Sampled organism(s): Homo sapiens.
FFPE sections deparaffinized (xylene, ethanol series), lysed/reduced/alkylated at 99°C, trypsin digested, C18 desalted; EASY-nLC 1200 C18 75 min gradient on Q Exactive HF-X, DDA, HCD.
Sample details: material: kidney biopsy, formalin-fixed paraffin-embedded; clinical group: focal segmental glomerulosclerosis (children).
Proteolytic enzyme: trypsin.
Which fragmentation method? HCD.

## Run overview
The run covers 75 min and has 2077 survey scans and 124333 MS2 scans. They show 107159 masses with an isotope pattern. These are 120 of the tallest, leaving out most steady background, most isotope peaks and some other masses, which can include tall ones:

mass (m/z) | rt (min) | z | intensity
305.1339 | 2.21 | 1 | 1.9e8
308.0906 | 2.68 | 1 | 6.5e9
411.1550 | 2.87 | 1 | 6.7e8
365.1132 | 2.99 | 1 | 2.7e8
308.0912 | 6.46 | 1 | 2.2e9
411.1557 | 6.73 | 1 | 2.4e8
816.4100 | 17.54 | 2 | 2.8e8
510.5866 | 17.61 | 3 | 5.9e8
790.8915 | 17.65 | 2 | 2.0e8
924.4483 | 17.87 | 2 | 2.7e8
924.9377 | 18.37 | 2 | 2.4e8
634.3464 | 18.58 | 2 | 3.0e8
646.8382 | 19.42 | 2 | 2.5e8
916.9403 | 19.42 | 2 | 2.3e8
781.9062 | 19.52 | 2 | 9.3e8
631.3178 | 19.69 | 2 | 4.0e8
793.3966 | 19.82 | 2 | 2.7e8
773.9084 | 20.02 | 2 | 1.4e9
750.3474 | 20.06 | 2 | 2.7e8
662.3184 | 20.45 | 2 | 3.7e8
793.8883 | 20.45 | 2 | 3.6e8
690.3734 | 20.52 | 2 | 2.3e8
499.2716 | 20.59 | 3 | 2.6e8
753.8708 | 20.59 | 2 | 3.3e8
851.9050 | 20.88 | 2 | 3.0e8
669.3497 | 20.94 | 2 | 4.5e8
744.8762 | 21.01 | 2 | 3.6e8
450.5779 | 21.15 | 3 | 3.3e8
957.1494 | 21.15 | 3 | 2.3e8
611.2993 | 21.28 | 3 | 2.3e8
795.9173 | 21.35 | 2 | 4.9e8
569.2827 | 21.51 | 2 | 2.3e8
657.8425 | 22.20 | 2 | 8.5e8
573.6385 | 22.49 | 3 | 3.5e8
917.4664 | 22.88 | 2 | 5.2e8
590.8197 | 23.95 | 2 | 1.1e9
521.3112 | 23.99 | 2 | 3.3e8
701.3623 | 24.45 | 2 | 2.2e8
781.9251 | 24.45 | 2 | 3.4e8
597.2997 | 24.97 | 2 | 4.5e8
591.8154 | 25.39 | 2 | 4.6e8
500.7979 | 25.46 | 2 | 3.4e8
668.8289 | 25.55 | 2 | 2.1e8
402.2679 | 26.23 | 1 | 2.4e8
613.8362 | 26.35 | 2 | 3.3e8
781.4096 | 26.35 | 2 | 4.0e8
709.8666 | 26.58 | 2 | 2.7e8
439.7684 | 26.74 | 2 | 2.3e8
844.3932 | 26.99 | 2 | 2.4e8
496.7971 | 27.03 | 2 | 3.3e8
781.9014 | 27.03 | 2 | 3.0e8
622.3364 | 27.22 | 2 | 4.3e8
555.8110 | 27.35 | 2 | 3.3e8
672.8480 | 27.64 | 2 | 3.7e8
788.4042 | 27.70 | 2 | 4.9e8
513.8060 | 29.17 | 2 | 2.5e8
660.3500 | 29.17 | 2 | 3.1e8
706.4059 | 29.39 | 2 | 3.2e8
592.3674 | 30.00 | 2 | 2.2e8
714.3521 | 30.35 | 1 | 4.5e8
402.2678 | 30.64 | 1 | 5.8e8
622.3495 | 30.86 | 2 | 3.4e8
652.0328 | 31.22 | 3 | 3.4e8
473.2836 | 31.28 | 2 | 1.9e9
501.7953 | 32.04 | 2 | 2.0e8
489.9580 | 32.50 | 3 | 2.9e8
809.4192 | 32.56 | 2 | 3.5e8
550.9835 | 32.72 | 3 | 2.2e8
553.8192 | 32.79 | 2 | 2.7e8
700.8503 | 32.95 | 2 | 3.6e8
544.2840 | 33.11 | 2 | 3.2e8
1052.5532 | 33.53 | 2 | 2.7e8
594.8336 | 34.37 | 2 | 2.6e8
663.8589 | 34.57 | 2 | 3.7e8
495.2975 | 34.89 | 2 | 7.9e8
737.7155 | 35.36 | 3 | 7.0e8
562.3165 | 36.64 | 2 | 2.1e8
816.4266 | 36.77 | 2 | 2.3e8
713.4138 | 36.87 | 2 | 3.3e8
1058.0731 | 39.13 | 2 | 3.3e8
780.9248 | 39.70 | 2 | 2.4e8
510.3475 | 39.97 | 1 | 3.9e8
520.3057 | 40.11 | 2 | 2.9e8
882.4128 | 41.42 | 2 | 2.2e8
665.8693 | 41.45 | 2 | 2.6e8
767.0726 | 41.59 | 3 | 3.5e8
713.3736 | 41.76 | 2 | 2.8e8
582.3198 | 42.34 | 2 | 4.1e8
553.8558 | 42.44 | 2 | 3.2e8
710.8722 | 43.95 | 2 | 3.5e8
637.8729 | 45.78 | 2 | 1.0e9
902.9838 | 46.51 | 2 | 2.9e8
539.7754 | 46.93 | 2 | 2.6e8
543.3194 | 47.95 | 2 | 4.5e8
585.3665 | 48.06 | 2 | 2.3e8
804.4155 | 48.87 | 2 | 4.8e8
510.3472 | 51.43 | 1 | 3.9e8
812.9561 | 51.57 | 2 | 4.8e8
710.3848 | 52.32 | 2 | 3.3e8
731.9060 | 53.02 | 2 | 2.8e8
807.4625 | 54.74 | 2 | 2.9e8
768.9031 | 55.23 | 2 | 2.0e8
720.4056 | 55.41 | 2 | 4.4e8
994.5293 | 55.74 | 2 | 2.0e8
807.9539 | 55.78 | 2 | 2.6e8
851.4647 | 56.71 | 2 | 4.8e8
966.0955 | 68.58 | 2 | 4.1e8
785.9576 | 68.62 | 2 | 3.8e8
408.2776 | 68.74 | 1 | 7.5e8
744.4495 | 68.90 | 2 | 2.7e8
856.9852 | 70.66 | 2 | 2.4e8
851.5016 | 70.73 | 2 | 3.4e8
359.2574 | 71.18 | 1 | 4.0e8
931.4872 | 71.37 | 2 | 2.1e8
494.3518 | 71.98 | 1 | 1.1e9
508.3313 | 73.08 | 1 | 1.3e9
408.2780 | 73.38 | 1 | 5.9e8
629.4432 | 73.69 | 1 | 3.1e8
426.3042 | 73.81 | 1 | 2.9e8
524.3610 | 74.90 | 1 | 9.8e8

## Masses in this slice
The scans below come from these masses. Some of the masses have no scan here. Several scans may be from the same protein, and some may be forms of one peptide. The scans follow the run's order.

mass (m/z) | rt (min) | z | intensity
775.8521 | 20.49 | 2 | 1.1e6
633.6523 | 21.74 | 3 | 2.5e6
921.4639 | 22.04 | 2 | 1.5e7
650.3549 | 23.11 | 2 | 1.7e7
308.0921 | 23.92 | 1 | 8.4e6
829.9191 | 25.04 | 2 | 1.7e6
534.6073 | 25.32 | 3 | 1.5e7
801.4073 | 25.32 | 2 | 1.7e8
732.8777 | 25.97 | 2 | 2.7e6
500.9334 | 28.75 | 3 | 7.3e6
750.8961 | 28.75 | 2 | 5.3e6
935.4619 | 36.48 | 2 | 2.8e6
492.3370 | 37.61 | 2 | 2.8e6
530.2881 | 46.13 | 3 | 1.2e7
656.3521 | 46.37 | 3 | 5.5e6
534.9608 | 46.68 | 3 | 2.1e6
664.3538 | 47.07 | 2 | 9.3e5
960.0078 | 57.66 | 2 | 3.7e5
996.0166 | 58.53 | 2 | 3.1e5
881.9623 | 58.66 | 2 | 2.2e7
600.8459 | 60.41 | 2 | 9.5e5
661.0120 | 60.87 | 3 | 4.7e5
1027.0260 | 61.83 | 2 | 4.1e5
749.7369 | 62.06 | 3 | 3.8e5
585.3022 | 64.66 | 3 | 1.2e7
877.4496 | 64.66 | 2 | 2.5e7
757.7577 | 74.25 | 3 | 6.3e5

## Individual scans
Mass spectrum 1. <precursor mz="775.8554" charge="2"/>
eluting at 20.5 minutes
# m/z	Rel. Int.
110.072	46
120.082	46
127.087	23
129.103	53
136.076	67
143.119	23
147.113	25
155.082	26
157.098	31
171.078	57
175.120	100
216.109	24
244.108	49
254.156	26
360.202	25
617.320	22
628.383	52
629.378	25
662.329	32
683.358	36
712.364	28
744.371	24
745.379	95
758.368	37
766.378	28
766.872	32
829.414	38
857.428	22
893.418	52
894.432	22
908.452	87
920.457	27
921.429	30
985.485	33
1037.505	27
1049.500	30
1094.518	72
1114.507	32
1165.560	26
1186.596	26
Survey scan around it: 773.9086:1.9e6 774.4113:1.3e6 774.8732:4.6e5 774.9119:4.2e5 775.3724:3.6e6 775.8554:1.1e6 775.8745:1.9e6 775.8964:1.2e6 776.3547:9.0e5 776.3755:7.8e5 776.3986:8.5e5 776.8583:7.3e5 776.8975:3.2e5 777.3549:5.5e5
Peptide call: GWEEGVAQ(deam)M(ox)SVGQR (55%)
Peak labels: 175.120 [y1], 360.202 [y3], 893.418 [y8], 1049.500 [y10], 244.108 [b2], 829.414 [y8-CH4SO], 216.109 [a2]

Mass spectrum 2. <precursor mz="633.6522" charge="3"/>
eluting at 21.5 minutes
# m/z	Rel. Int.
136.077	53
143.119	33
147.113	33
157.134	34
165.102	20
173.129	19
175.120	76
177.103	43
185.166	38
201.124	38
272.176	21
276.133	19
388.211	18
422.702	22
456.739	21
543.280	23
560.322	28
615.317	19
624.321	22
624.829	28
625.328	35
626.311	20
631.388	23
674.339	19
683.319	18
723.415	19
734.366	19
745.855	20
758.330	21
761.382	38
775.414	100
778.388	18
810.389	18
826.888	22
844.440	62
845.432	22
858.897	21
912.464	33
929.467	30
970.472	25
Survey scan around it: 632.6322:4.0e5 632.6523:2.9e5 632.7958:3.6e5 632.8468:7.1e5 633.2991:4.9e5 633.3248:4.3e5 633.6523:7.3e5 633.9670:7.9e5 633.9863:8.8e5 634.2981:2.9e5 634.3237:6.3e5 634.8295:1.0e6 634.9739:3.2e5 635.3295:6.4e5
Peptide call: (cam)-IVYGHLDDPASQEIER (25%); IVYGH(cam)LDDPASQEIER (10%)
Same sequence; the site is what is uncertain.
Peak labels, assuming the first: 175.120 [y1], 674.339 [y5], 761.382 [y6], 929.467 [y8], 970.472 [b8], 143.119 [a1], 136.077 [imm(Y)]

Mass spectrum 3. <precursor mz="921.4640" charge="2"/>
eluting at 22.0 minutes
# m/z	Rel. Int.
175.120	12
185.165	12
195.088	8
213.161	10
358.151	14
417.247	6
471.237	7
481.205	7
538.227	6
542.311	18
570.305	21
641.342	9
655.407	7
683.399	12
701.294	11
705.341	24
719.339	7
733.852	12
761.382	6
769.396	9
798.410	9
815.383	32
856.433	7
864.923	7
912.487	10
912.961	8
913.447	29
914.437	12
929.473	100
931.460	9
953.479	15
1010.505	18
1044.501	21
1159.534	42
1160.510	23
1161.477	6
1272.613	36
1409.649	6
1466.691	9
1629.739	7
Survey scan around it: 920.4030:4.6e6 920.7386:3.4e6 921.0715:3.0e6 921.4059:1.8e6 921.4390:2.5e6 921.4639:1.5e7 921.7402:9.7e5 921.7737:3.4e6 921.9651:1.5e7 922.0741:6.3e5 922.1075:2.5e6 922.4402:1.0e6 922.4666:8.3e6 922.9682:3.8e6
Peptide call: IVYGHLDDPASQEIER (99%)
Peak labels: 175.120 [y1], 417.247 [y3], 761.382 [y6], 929.473 [y8], 1044.501 [y9], 1159.534 [y10], 1272.613 [y11], 705.341 [y12++], 1466.691 [y13], 733.852 [y13++], 1629.739 [y14], 815.383 [y14++], 864.923 [y15++], 213.161 [b2], 570.305 [b5], 683.399 [b6], 798.410 [b7], 913.447 [b8], 1010.505 [b9], 185.165 [a2], 542.311 [a5], 195.088 [int. GH], 358.151 [int. YGH], 471.237 [int. YGHL], 481.205 [int. HLDD]

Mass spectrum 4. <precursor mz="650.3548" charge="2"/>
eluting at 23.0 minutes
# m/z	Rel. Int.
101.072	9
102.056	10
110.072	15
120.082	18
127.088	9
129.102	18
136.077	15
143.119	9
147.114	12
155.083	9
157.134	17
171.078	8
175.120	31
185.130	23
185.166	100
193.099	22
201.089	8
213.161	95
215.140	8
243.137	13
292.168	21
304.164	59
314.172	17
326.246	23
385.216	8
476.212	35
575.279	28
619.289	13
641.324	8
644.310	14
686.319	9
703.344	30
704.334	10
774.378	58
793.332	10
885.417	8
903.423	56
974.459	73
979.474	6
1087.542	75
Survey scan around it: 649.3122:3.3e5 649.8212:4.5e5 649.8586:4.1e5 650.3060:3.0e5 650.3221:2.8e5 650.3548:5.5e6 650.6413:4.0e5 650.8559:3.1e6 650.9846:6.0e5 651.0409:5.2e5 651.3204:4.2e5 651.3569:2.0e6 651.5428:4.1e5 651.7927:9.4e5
Peptide call: LVLAEAQVGDER (99%)
Peak labels: 175.120 [y1], 304.164 [y2], 476.212 [y4], 575.279 [y5], 703.344 [y6], 774.378 [y7], 903.423 [y8], 974.459 [y9], 1087.542 [y10], 213.161 [b2], 326.246 [b3], 686.319 [y6-NH3], 885.417 [y8-H2O], 185.166 [a2], 157.134 [int. LA-CO], 185.130 [int. LA], 201.089 [int. AE], 314.172 [int. LAE], 101.072 [imm(Q)], 102.056 [imm(E)]

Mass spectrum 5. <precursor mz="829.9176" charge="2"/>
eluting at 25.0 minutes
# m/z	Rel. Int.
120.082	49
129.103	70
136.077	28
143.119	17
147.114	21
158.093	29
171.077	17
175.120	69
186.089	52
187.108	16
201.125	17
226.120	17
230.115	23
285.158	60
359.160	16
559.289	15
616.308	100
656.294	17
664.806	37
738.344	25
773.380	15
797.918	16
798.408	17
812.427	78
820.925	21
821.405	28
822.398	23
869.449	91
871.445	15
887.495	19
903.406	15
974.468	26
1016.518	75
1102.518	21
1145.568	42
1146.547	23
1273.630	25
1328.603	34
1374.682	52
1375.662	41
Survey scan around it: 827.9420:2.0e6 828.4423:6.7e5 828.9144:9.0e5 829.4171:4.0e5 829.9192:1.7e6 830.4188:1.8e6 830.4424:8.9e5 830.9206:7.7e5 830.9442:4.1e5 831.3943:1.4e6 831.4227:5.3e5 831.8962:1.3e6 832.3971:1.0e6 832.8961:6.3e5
Peptide call: NAVTQEFGPVPD(cam)TAR (70%)
Peak labels: 175.120 [y1], 616.308 [y5], 812.427 [y7], 869.449 [y8], 1016.518 [y9], 1145.568 [y10], 1273.630 [y11], 1374.682 [y12], 186.089 [b2], 285.158 [b3], 158.093 [a2], 820.925 [prec-H2O++], 821.405 [prec-NH3++], 201.125 [int. VT], 230.115 [int. TQ], 359.160 [int. TQE], 120.082 [imm(F)]

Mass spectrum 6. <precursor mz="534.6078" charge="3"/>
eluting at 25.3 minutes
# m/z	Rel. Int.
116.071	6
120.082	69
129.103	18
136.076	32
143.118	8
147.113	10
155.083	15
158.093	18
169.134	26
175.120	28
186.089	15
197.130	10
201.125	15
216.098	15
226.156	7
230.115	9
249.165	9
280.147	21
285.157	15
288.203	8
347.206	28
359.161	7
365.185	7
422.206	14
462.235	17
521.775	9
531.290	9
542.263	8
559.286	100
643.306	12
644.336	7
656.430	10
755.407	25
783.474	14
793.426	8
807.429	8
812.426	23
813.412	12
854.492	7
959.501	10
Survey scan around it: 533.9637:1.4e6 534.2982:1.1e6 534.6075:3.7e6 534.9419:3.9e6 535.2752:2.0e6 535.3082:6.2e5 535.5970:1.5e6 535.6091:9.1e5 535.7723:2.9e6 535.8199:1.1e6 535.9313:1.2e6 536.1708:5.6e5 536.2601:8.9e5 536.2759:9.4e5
Peptide call: NAVTQEFGPVPDTAR (99%)
Peak labels: 175.120 [y1], 347.206 [y3], 462.235 [y4], 559.286 [y5], 280.147 [y5++], 755.407 [y7], 812.426 [y8], 959.501 [y9], 186.089 [b2], 285.157 [b3], 643.306 [b6], 542.263 [y5-NH3], 158.093 [a2], 155.083 [int. GP], 169.134 [int. PV-CO], 197.130 [int. PV], 201.125 [int. VT], 230.115 [int. TQ], 359.161 [int. TQE], 120.082 [imm(F)]

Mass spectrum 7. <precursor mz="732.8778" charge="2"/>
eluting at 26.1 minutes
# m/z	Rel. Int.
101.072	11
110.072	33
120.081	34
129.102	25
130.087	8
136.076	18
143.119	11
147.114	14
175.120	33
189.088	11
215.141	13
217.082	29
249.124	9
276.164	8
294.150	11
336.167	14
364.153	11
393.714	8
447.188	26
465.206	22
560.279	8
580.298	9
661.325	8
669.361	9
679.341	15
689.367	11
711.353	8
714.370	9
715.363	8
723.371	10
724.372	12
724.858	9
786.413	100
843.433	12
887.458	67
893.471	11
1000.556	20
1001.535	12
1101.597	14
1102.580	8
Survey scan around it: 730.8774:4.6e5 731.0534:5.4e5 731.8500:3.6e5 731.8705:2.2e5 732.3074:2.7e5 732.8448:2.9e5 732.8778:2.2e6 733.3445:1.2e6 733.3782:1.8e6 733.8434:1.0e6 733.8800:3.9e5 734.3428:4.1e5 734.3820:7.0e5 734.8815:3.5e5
Peptide call: SQ(deam)FTITPGSEQIR (98%)
Peak labels: 175.120 [y1], 689.367 [y6], 786.413 [y7], 393.714 [y7++], 887.458 [y8], 1000.556 [y9], 1101.597 [y10], 217.082 [b2], 364.153 [b3], 465.206 [b4], 679.341 [b6], 447.188 [b4-H2O], 560.279 [b5-H2O], 661.325 [b6-H2O], 189.088 [a2], 724.372 [prec-NH3++], 215.141 [int. TI], 249.124 [int. FT], 101.072 [imm(Q)], 120.081 [imm(F)]

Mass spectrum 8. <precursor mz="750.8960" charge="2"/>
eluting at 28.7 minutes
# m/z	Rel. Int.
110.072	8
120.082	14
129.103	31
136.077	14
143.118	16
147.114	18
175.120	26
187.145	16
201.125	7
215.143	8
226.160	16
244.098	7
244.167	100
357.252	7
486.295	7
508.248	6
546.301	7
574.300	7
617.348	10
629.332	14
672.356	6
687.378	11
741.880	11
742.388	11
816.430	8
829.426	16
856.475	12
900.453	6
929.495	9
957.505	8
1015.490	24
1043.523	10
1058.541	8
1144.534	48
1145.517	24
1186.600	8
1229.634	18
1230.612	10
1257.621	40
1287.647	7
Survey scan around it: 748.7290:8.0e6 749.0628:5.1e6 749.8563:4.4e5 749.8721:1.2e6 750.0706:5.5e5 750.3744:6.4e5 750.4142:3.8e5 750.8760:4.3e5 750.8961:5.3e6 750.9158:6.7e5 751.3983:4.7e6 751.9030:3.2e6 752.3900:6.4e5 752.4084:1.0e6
Peptide call: FRLEAPDADELPK (99%)
Peak labels: 147.114 [y1], 244.167 [y2], 357.252 [y3], 486.295 [y4], 672.356 [y6], 546.301 [b4], 617.348 [b5], 829.426 [b7], 1015.490 [b9], 508.248 [b9++], 1144.534 [b10], 1257.621 [b11], 129.103 [y1-H2O], 741.880 [prec-H2O++], 120.082 [imm(F)], 742.388 [prec-H2O++ isotope]

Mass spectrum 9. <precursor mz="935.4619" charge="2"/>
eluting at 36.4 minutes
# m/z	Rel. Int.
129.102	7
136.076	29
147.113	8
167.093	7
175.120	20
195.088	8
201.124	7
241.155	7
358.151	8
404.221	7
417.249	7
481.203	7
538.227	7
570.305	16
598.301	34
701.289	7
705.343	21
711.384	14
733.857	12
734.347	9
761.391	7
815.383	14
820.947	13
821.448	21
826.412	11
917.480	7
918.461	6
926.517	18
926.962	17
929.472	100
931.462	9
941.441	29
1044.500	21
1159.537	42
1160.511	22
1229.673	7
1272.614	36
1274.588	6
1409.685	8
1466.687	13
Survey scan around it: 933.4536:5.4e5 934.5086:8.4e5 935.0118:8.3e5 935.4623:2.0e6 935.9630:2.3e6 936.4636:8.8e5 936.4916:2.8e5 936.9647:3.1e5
Relative to scan 3, this peptide measures about 28.00 Da heavier. The peaks in common include that scan's y8, y9, y10, y11, y12++, y13, y13++ and y14++. Moved by the same mass: scan 3's b2 to 241.155, b5 to 598.301, b6 to 711.384, b7 to 826.412, b8 to 941.441.
Peptide call: (fo)-IVYGHLDDPASQEIER (85%)
Peak labels: 175.120 [y1], 417.249 [y3], 761.391 [y6], 929.472 [y8], 1044.500 [y9], 1159.537 [y10], 1272.614 [y11], 1409.685 [y12], 705.343 [y12++], 1466.687 [y13], 733.857 [y13++], 815.383 [y14++], 241.155 [b2], 404.221 [b3], 598.301 [b5], 711.384 [b6], 826.412 [b7], 941.441 [b8], 570.305 [a5], 167.093 [int. GH-CO], 195.088 [int. GH], 358.151 [int. YGH], 136.076 [imm(Y)]

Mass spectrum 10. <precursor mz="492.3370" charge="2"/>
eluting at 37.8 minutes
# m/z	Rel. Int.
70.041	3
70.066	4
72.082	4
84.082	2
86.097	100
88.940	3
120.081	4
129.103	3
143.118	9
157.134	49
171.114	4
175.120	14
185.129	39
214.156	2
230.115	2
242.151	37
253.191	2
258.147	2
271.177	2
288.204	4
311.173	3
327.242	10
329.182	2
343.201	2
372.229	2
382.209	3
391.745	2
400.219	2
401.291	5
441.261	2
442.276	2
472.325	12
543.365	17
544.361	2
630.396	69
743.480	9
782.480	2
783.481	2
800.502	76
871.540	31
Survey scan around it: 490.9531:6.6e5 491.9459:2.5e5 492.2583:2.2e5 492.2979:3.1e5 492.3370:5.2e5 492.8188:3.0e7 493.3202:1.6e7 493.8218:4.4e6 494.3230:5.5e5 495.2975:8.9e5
Peptide call: not identified
Seems to contain ions of: LAGLSAALLR (2+, m/z 492.82): 175.120 [y1], 185.129 [b2], 242.151 [b3], 288.204 [y2], 472.325 [y4], 543.365 [y5], 630.396 [y6], 743.480 [y7], 800.502 [y8], 871.540 [y9]

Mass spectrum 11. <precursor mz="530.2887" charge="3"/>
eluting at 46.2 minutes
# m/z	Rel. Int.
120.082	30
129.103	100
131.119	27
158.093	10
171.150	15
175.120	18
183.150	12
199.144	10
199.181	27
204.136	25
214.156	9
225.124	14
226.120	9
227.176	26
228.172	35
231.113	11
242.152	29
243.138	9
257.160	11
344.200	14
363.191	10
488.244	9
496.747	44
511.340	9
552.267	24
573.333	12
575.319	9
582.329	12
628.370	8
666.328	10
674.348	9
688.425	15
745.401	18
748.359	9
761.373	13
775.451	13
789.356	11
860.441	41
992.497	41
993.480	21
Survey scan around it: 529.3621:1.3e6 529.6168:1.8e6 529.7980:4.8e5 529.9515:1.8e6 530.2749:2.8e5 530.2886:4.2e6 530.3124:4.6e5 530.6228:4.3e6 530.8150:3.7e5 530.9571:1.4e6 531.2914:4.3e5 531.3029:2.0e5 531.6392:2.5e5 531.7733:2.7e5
Peptide call: LQLLEPFDKWDGK (90%)
Peak labels: 204.136 [y2], 748.359 [y6], 992.497 [y8], 496.747 [y8++], 674.348 [y11++], 242.152 [b2], 129.103 [y1-H2O], 488.244 [y8-NH3++], 552.267 [y9-H2O++], 225.124 [b2-NH3], 214.156 [a2], 789.356 [int. PFDKWD], 120.082 [imm(F)]

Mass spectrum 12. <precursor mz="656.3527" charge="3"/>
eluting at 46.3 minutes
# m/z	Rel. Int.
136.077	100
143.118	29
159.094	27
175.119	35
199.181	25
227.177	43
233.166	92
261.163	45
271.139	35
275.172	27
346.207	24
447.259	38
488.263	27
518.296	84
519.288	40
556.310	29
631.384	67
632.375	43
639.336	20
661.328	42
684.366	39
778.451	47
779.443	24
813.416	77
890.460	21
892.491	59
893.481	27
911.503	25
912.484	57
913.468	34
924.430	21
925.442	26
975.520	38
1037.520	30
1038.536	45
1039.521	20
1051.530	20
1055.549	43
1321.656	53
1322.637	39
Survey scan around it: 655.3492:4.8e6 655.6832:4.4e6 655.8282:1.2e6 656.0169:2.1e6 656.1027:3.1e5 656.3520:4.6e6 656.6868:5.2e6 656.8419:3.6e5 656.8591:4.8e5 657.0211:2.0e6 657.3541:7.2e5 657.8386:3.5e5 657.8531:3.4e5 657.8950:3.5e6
Peptide call: unassigned

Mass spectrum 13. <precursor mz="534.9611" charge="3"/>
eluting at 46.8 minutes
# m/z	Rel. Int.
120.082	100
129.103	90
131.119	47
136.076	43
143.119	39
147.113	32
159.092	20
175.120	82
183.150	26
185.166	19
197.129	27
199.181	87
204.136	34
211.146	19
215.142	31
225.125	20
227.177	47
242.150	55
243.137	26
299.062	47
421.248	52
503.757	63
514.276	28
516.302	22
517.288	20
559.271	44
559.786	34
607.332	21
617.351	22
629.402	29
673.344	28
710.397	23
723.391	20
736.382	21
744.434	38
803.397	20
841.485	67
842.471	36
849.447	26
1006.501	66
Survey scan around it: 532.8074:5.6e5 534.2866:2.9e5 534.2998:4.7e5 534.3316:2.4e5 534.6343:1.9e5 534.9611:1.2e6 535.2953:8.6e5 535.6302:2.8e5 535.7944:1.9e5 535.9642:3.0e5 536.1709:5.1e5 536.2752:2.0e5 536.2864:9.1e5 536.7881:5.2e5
Peptide call: LQLLEPFDK(me)WDGK (25%); LQLLEPFD(me)KWDGK (5%); LQLLEPFDKWD(me)GK (5%)
Same sequence; the site is what is uncertain.
Peak labels, assuming the first: 147.113 [y1], 204.136 [y2], 1006.501 [y8], 503.757 [y8++], 242.150 [b2], 841.485 [b7], 129.103 [y1-H2O], 559.271 [y9-H2O++], 736.382 [y12-H2O++], 225.125 [b2-NH3], 120.082 [imm(F)], 159.092 [imm(W)]

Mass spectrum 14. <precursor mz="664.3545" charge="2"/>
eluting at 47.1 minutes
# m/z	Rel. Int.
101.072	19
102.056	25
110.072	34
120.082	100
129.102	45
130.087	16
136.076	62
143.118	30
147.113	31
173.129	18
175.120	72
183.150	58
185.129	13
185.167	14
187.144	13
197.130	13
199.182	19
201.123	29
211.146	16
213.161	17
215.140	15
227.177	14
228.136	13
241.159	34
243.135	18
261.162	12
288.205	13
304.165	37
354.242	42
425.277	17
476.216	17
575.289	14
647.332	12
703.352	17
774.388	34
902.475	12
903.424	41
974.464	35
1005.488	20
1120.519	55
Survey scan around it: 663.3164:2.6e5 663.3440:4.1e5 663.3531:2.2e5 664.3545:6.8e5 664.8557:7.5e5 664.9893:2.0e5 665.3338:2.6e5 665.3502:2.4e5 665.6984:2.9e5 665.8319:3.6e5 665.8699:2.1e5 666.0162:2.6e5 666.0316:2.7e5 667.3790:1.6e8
Relative to scan 4, the neutral mass is about 28.00 Da heavier. The peaks in common include scan 4's y1, y2, y4, y5, y6, y7, y8 and y9. Moved by the same mass: that scan's b2 to 241.159, b3 to 354.242.
Peptide call: (fo)-LVLAEAQVGDER (90%)
Peak labels: 175.120 [y1], 304.165 [y2], 476.216 [y4], 575.289 [y5], 703.352 [y6], 774.388 [y7], 903.424 [y8], 974.464 [y9], 241.159 [b2], 354.242 [b3], 425.277 [b4], 213.161 [a2], 101.072 [imm(Q)], 102.056 [imm(E)]

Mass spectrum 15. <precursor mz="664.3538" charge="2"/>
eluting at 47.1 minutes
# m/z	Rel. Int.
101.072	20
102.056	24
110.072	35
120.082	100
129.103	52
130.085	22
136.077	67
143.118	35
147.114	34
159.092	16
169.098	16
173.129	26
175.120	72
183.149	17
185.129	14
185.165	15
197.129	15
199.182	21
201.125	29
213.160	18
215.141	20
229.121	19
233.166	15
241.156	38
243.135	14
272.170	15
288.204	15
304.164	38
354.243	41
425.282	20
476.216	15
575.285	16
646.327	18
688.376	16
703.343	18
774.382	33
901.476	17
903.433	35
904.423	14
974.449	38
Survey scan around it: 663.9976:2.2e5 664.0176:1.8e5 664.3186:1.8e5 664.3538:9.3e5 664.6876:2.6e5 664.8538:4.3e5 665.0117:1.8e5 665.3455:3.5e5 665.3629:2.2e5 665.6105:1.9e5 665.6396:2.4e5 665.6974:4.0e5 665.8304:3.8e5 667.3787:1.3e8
The same precursor as scan 14 and at about the same time. Recurring here: scan 14's y1, y2, y4, y5, y6, y7, y8 and y9.
Peptide call: (fo)-LVLAEAQVGDER (90%)
Peak labels: 175.120 [y1], 304.164 [y2], 476.216 [y4], 575.285 [y5], 703.343 [y6], 774.382 [y7], 903.433 [y8], 974.449 [y9], 241.156 [b2], 354.243 [b3], 425.282 [b4], 213.160 [a2], 101.072 [imm(Q)], 102.056 [imm(E)]

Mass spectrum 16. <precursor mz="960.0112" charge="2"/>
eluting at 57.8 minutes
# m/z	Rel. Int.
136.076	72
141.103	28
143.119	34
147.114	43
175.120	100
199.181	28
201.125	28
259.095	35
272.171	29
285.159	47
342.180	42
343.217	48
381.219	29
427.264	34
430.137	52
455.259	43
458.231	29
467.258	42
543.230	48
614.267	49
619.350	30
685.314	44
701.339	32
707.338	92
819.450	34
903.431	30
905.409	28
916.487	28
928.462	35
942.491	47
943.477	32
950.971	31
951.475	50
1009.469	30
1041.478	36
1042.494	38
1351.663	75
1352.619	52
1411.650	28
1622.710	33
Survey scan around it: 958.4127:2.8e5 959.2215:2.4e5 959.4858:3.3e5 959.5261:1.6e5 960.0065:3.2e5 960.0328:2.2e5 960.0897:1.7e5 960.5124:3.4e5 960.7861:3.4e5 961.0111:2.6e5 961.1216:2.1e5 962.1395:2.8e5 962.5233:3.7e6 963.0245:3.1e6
Peptide call: unknown

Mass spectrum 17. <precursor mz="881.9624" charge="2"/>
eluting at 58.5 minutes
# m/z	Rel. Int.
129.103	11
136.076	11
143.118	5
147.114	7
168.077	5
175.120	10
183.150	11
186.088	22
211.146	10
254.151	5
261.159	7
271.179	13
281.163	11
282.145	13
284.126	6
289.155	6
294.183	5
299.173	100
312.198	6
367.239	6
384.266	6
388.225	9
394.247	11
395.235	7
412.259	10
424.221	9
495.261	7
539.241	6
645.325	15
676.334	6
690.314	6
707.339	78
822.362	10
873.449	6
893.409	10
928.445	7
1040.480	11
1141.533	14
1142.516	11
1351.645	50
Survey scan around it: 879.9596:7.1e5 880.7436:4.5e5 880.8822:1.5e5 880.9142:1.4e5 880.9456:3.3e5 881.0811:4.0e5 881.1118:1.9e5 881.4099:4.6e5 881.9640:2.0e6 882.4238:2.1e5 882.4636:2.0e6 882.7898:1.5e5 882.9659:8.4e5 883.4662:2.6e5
Peptide call: QGLLPLTFADPADYNK (99%)
Peak labels: 147.114 [y1], 261.159 [y2], 424.221 [y3], 539.241 [y4], 707.339 [y6], 822.362 [y7], 893.409 [y8], 1040.480 [y9], 1141.533 [y10], 1351.645 [y12], 676.334 [y12++], 186.088 [b2], 299.173 [b3], 412.259 [b4], 129.103 [y1-H2O], 690.314 [y6-NH3], 168.077 [b2-H2O], 281.163 [b3-H2O], 282.145 [b3-NH3], 394.247 [b4-H2O], 395.235 [b4-NH3], 271.179 [a3], 384.266 [a4], 873.449 [prec-NH3++], 183.150 [int. LP-CO], 211.146 [int. LP], 284.126 [int. ADP], 645.325 [int. PLTFAD], 136.076 [imm(Y)]

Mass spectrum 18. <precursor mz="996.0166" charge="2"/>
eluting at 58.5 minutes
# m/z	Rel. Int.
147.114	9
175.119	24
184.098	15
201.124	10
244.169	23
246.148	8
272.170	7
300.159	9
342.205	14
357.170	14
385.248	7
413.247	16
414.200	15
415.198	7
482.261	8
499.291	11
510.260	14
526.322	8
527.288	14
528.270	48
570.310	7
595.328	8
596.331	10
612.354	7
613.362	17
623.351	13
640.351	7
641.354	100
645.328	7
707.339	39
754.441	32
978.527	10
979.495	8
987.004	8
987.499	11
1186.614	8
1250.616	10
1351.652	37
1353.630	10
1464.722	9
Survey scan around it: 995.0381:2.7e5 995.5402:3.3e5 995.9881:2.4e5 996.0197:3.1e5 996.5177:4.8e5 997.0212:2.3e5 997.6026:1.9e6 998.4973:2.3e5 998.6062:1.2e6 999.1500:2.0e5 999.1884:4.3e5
Peptide call: K(succ)QGLLPLTFADPADYNK (40%)
Peak labels: 147.114 [y1], 707.339 [y6], 1351.652 [y12], 1464.722 [y13], 357.170 [b2], 414.200 [b3], 527.288 [b4], 510.260 [b4-NH3], 623.351 [b5-NH3], 201.124 [a1], 499.291 [a4], 987.004 [prec-H2O++], 987.499 [prec-NH3++], 645.328 [int. PLTFAD]

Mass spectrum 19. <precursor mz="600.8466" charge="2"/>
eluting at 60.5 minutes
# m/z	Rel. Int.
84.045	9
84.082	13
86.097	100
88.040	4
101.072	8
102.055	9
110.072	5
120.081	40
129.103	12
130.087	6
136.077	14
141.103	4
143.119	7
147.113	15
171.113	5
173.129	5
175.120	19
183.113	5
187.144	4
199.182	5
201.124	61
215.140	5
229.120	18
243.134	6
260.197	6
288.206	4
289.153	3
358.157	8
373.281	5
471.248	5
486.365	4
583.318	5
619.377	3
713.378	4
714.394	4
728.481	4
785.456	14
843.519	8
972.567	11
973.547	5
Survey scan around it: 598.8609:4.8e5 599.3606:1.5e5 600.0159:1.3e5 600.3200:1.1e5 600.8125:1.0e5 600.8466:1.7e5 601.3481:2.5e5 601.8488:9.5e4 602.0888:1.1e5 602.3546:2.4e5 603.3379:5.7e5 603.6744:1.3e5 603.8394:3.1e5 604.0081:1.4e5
Peptide call: DLEDLQ(deam)ILIK (98%)
Peak labels: 147.113 [y1], 260.197 [y2], 373.281 [y3], 486.365 [y4], 843.519 [y7], 972.567 [y8], 229.120 [b2], 358.157 [b3], 129.103 [y1-H2O], 130.087 [y1-NH3], 88.040 [a1], 201.124 [a2], 215.140 [int. LE-CO], 243.134 [int. LE], 471.248 [int. LEDL], 84.045 [imm(E-H2O)], 84.082 [imm(K-NH3)], 86.097 [imm(L/I)], 102.055 [imm(E)]

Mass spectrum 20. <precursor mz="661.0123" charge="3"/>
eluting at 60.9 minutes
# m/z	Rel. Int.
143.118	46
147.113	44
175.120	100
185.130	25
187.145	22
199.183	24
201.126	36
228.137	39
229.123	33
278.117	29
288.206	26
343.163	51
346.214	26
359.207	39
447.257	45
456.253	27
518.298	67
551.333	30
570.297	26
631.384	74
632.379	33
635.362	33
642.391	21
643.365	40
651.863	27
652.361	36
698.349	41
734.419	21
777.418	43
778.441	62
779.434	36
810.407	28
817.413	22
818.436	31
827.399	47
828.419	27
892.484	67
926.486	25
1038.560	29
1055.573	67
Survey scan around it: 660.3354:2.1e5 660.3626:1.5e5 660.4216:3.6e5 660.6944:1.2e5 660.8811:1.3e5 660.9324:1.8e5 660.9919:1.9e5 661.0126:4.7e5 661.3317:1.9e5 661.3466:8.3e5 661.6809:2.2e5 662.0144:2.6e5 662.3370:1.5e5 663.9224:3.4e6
Peptide call: (fo)-AKDINQEVYNFLATAGAK (55%); AK(fo)DINQEVYNFLATAGAK (35%)
Same sequence; the site is what is uncertain.
Peak labels, assuming the first: 147.113 [y1], 346.214 [y4], 447.257 [y5], 518.298 [y6], 631.384 [y7], 778.441 [y8], 892.484 [y9], 1055.573 [y10], 228.137 [b2], 343.163 [b3], 456.253 [b4], 570.297 [b5], 698.349 [b6], 827.399 [b7], 201.126 [y2-NH3], 185.130 [int. LA], 278.117 [int. YN]

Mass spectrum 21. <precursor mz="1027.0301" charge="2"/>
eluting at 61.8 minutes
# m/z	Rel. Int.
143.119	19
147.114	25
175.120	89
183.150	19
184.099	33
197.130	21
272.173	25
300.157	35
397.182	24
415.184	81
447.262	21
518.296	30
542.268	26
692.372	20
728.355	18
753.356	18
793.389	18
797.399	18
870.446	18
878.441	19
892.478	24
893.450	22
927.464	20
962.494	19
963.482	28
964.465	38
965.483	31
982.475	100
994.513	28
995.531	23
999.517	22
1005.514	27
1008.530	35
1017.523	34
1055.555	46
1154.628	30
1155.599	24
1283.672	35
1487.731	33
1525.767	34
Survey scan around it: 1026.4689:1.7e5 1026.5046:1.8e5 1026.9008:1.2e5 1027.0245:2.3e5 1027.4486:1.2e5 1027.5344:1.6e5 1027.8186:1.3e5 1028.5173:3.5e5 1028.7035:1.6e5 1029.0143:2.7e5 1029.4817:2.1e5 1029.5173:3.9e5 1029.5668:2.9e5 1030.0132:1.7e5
Peptide call: AK(succ)DINQEVYNFLATAGAK (90%)
Peak labels: 147.114 [y1], 447.262 [y5], 518.296 [y6], 1055.555 [y10], 1154.628 [y11], 1283.672 [y12], 1525.767 [y14], 300.157 [b2], 415.184 [b3]

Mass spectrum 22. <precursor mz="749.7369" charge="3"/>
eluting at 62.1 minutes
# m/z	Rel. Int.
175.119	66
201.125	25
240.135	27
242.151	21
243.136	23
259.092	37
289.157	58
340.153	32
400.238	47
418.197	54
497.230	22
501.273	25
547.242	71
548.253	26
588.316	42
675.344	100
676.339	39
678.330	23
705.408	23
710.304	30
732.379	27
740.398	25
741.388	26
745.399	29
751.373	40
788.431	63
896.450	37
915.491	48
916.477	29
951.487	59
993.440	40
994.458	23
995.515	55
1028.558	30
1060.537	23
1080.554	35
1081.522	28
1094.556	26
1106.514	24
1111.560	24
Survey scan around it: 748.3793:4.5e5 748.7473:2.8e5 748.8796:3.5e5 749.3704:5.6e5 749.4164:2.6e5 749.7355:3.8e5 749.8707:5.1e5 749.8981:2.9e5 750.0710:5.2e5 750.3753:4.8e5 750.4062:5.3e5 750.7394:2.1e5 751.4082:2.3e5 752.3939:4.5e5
Peptide call: (fo)-GHLDNISNNLLIGAINIENGK (30%)
Peak labels: 915.491 [y9], 1028.558 [y10], 678.330 [b6], 993.440 [b9], 497.230 [b9++], 1106.514 [b10]

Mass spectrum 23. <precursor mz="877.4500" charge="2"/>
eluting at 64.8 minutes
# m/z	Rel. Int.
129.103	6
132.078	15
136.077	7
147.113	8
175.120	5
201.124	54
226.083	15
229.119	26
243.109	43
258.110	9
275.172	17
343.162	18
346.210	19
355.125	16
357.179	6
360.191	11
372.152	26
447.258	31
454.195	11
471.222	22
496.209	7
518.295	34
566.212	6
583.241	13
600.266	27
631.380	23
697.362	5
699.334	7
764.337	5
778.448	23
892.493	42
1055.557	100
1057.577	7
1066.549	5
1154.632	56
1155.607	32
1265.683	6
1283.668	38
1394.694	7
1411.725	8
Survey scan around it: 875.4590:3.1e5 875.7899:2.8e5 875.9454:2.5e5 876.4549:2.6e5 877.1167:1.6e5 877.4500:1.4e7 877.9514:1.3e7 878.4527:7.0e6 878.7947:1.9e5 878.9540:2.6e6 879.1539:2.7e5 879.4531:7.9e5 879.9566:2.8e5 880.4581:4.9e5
Relative to scan 21, this peptide measures about 299.16 Da lighter. Recurring here: scan 21's y1, y5, y6, y10, y11 and y12.
Peptide call: DINQEVYNFLATAGAK (99%)
Peak labels: 147.113 [y1], 275.172 [y3], 346.210 [y4], 447.258 [y5], 518.295 [y6], 631.380 [y7], 778.448 [y8], 892.493 [y9], 1055.557 [y10], 1154.632 [y11], 1283.668 [y12], 1411.725 [y13], 229.119 [b2], 343.162 [b3], 471.222 [b4], 600.266 [b5], 699.334 [b6], 129.103 [y1-H2O], 1394.694 [y13-NH3], 697.362 [y13-H2O++], 454.195 [b4-NH3], 583.241 [b5-NH3], 201.124 [a2], 243.109 [int. NQ], 258.110 [int. QE], 357.179 [int. QEV], 372.152 [int. NQE], 136.077 [imm(Y)]

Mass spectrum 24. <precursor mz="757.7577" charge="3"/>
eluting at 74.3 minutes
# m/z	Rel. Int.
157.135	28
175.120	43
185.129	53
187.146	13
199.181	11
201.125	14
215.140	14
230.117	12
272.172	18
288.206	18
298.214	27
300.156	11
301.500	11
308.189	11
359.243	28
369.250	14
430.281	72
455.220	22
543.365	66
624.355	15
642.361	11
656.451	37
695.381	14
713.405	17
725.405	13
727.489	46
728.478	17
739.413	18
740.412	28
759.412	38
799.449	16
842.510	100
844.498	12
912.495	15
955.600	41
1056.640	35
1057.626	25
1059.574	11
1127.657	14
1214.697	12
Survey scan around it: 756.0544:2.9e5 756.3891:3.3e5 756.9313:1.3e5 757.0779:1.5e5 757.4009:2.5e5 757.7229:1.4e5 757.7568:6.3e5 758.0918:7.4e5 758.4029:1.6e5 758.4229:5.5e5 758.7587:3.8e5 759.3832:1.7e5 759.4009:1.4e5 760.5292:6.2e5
Peptide call: ALLASWATQDSATLDALLAALR (99%)
Peak labels: 175.120 [y1], 288.206 [y2], 359.243 [y3], 430.281 [y4], 543.365 [y5], 656.451 [y6], 727.489 [y7], 842.510 [y8], 955.600 [y9], 1056.640 [y10], 1214.697 [y12], 185.129 [b2], 298.214 [b3], 369.250 [b4], 642.361 [b6], 713.405 [b7], 624.355 [b6-H2O], 695.381 [b7-H2O], 157.135 [a2], 187.146 [int. TL-CO], 215.140 [int. TL], 230.117 [int. TQ], 300.156 [int. LDA]

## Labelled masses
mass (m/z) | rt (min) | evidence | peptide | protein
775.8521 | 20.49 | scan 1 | GWEEGVAQ(deam)M(ox)SVGQR (uncertain) | FKBP1A, if the peptide is right
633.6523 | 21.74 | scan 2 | (cam)-IVYGHLDDPASQEIER (only a guess) | ACO2, if the peptide is right
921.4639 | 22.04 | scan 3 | IVYGHLDDPASQEIER | ACO2
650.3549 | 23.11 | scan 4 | LVLAEAQVGDER | BCAM
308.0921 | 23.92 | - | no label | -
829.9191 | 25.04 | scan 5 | NAVTQEFGPVPD(cam)TAR (uncertain) | ACO2, if the peptide is right
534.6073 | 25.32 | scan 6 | NAVTQEFGPVPDTAR | ACO2
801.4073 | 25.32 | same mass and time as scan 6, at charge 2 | NAVTQEFGPVPDTAR | ACO2
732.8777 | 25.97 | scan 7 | SQ(deam)FTITPGSEQIR | ACO2
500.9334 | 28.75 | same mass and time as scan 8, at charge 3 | FRLEAPDADELPK | ACO2
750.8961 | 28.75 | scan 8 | FRLEAPDADELPK | ACO2
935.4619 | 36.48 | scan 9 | (fo)-IVYGHLDDPASQEIER | ACO2
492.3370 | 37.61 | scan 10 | no label | -
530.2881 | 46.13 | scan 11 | LQLLEPFDKWDGK | ACO2
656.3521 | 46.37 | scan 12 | no label | -
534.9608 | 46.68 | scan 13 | LQLLEPFDK(me)WDGK (only a guess) | ACO2, if the peptide is right
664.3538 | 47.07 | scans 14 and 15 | (fo)-LVLAEAQVGDER | BCAM
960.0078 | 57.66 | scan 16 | no label | -
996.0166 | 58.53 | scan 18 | K(succ)QGLLPLTFADPADYNK (only a guess) | ACO2, if the peptide is right
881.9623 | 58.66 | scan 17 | QGLLPLTFADPADYNK | ACO2
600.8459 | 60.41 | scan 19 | DLEDLQ(deam)ILIK | ACO2
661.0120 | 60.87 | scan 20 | (fo)-AKDINQEVYNFLATAGAK (site uncertain) | ACO2
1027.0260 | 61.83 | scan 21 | AK(succ)DINQEVYNFLATAGAK | ACO2
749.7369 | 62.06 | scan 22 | (fo)-GHLDNISNNLLIGAINIENGK (only a guess) | ACO2, if the peptide is right
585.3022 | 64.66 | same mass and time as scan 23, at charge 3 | DINQEVYNFLATAGAK | ACO2
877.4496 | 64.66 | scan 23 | DINQEVYNFLATAGAK | ACO2
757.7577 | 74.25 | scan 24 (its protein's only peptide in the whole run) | ALLASWATQDSATLDALLAALR | NGFR (rests on one peptide)

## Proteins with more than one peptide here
- Scans 3, 6, 7, 8, 9, 11, 17, 19, 20, 21 and 23: 9 peptides of Aconitate hydratase, mitochondrial (ACO2, Q99798). These scans cover residues 69-84, 143-160, 412-424, 522-534, 565-587, 634-648 and 702-717 of its 780 residues. Scans 2, 5, 13, 18 and 22 may belong here too.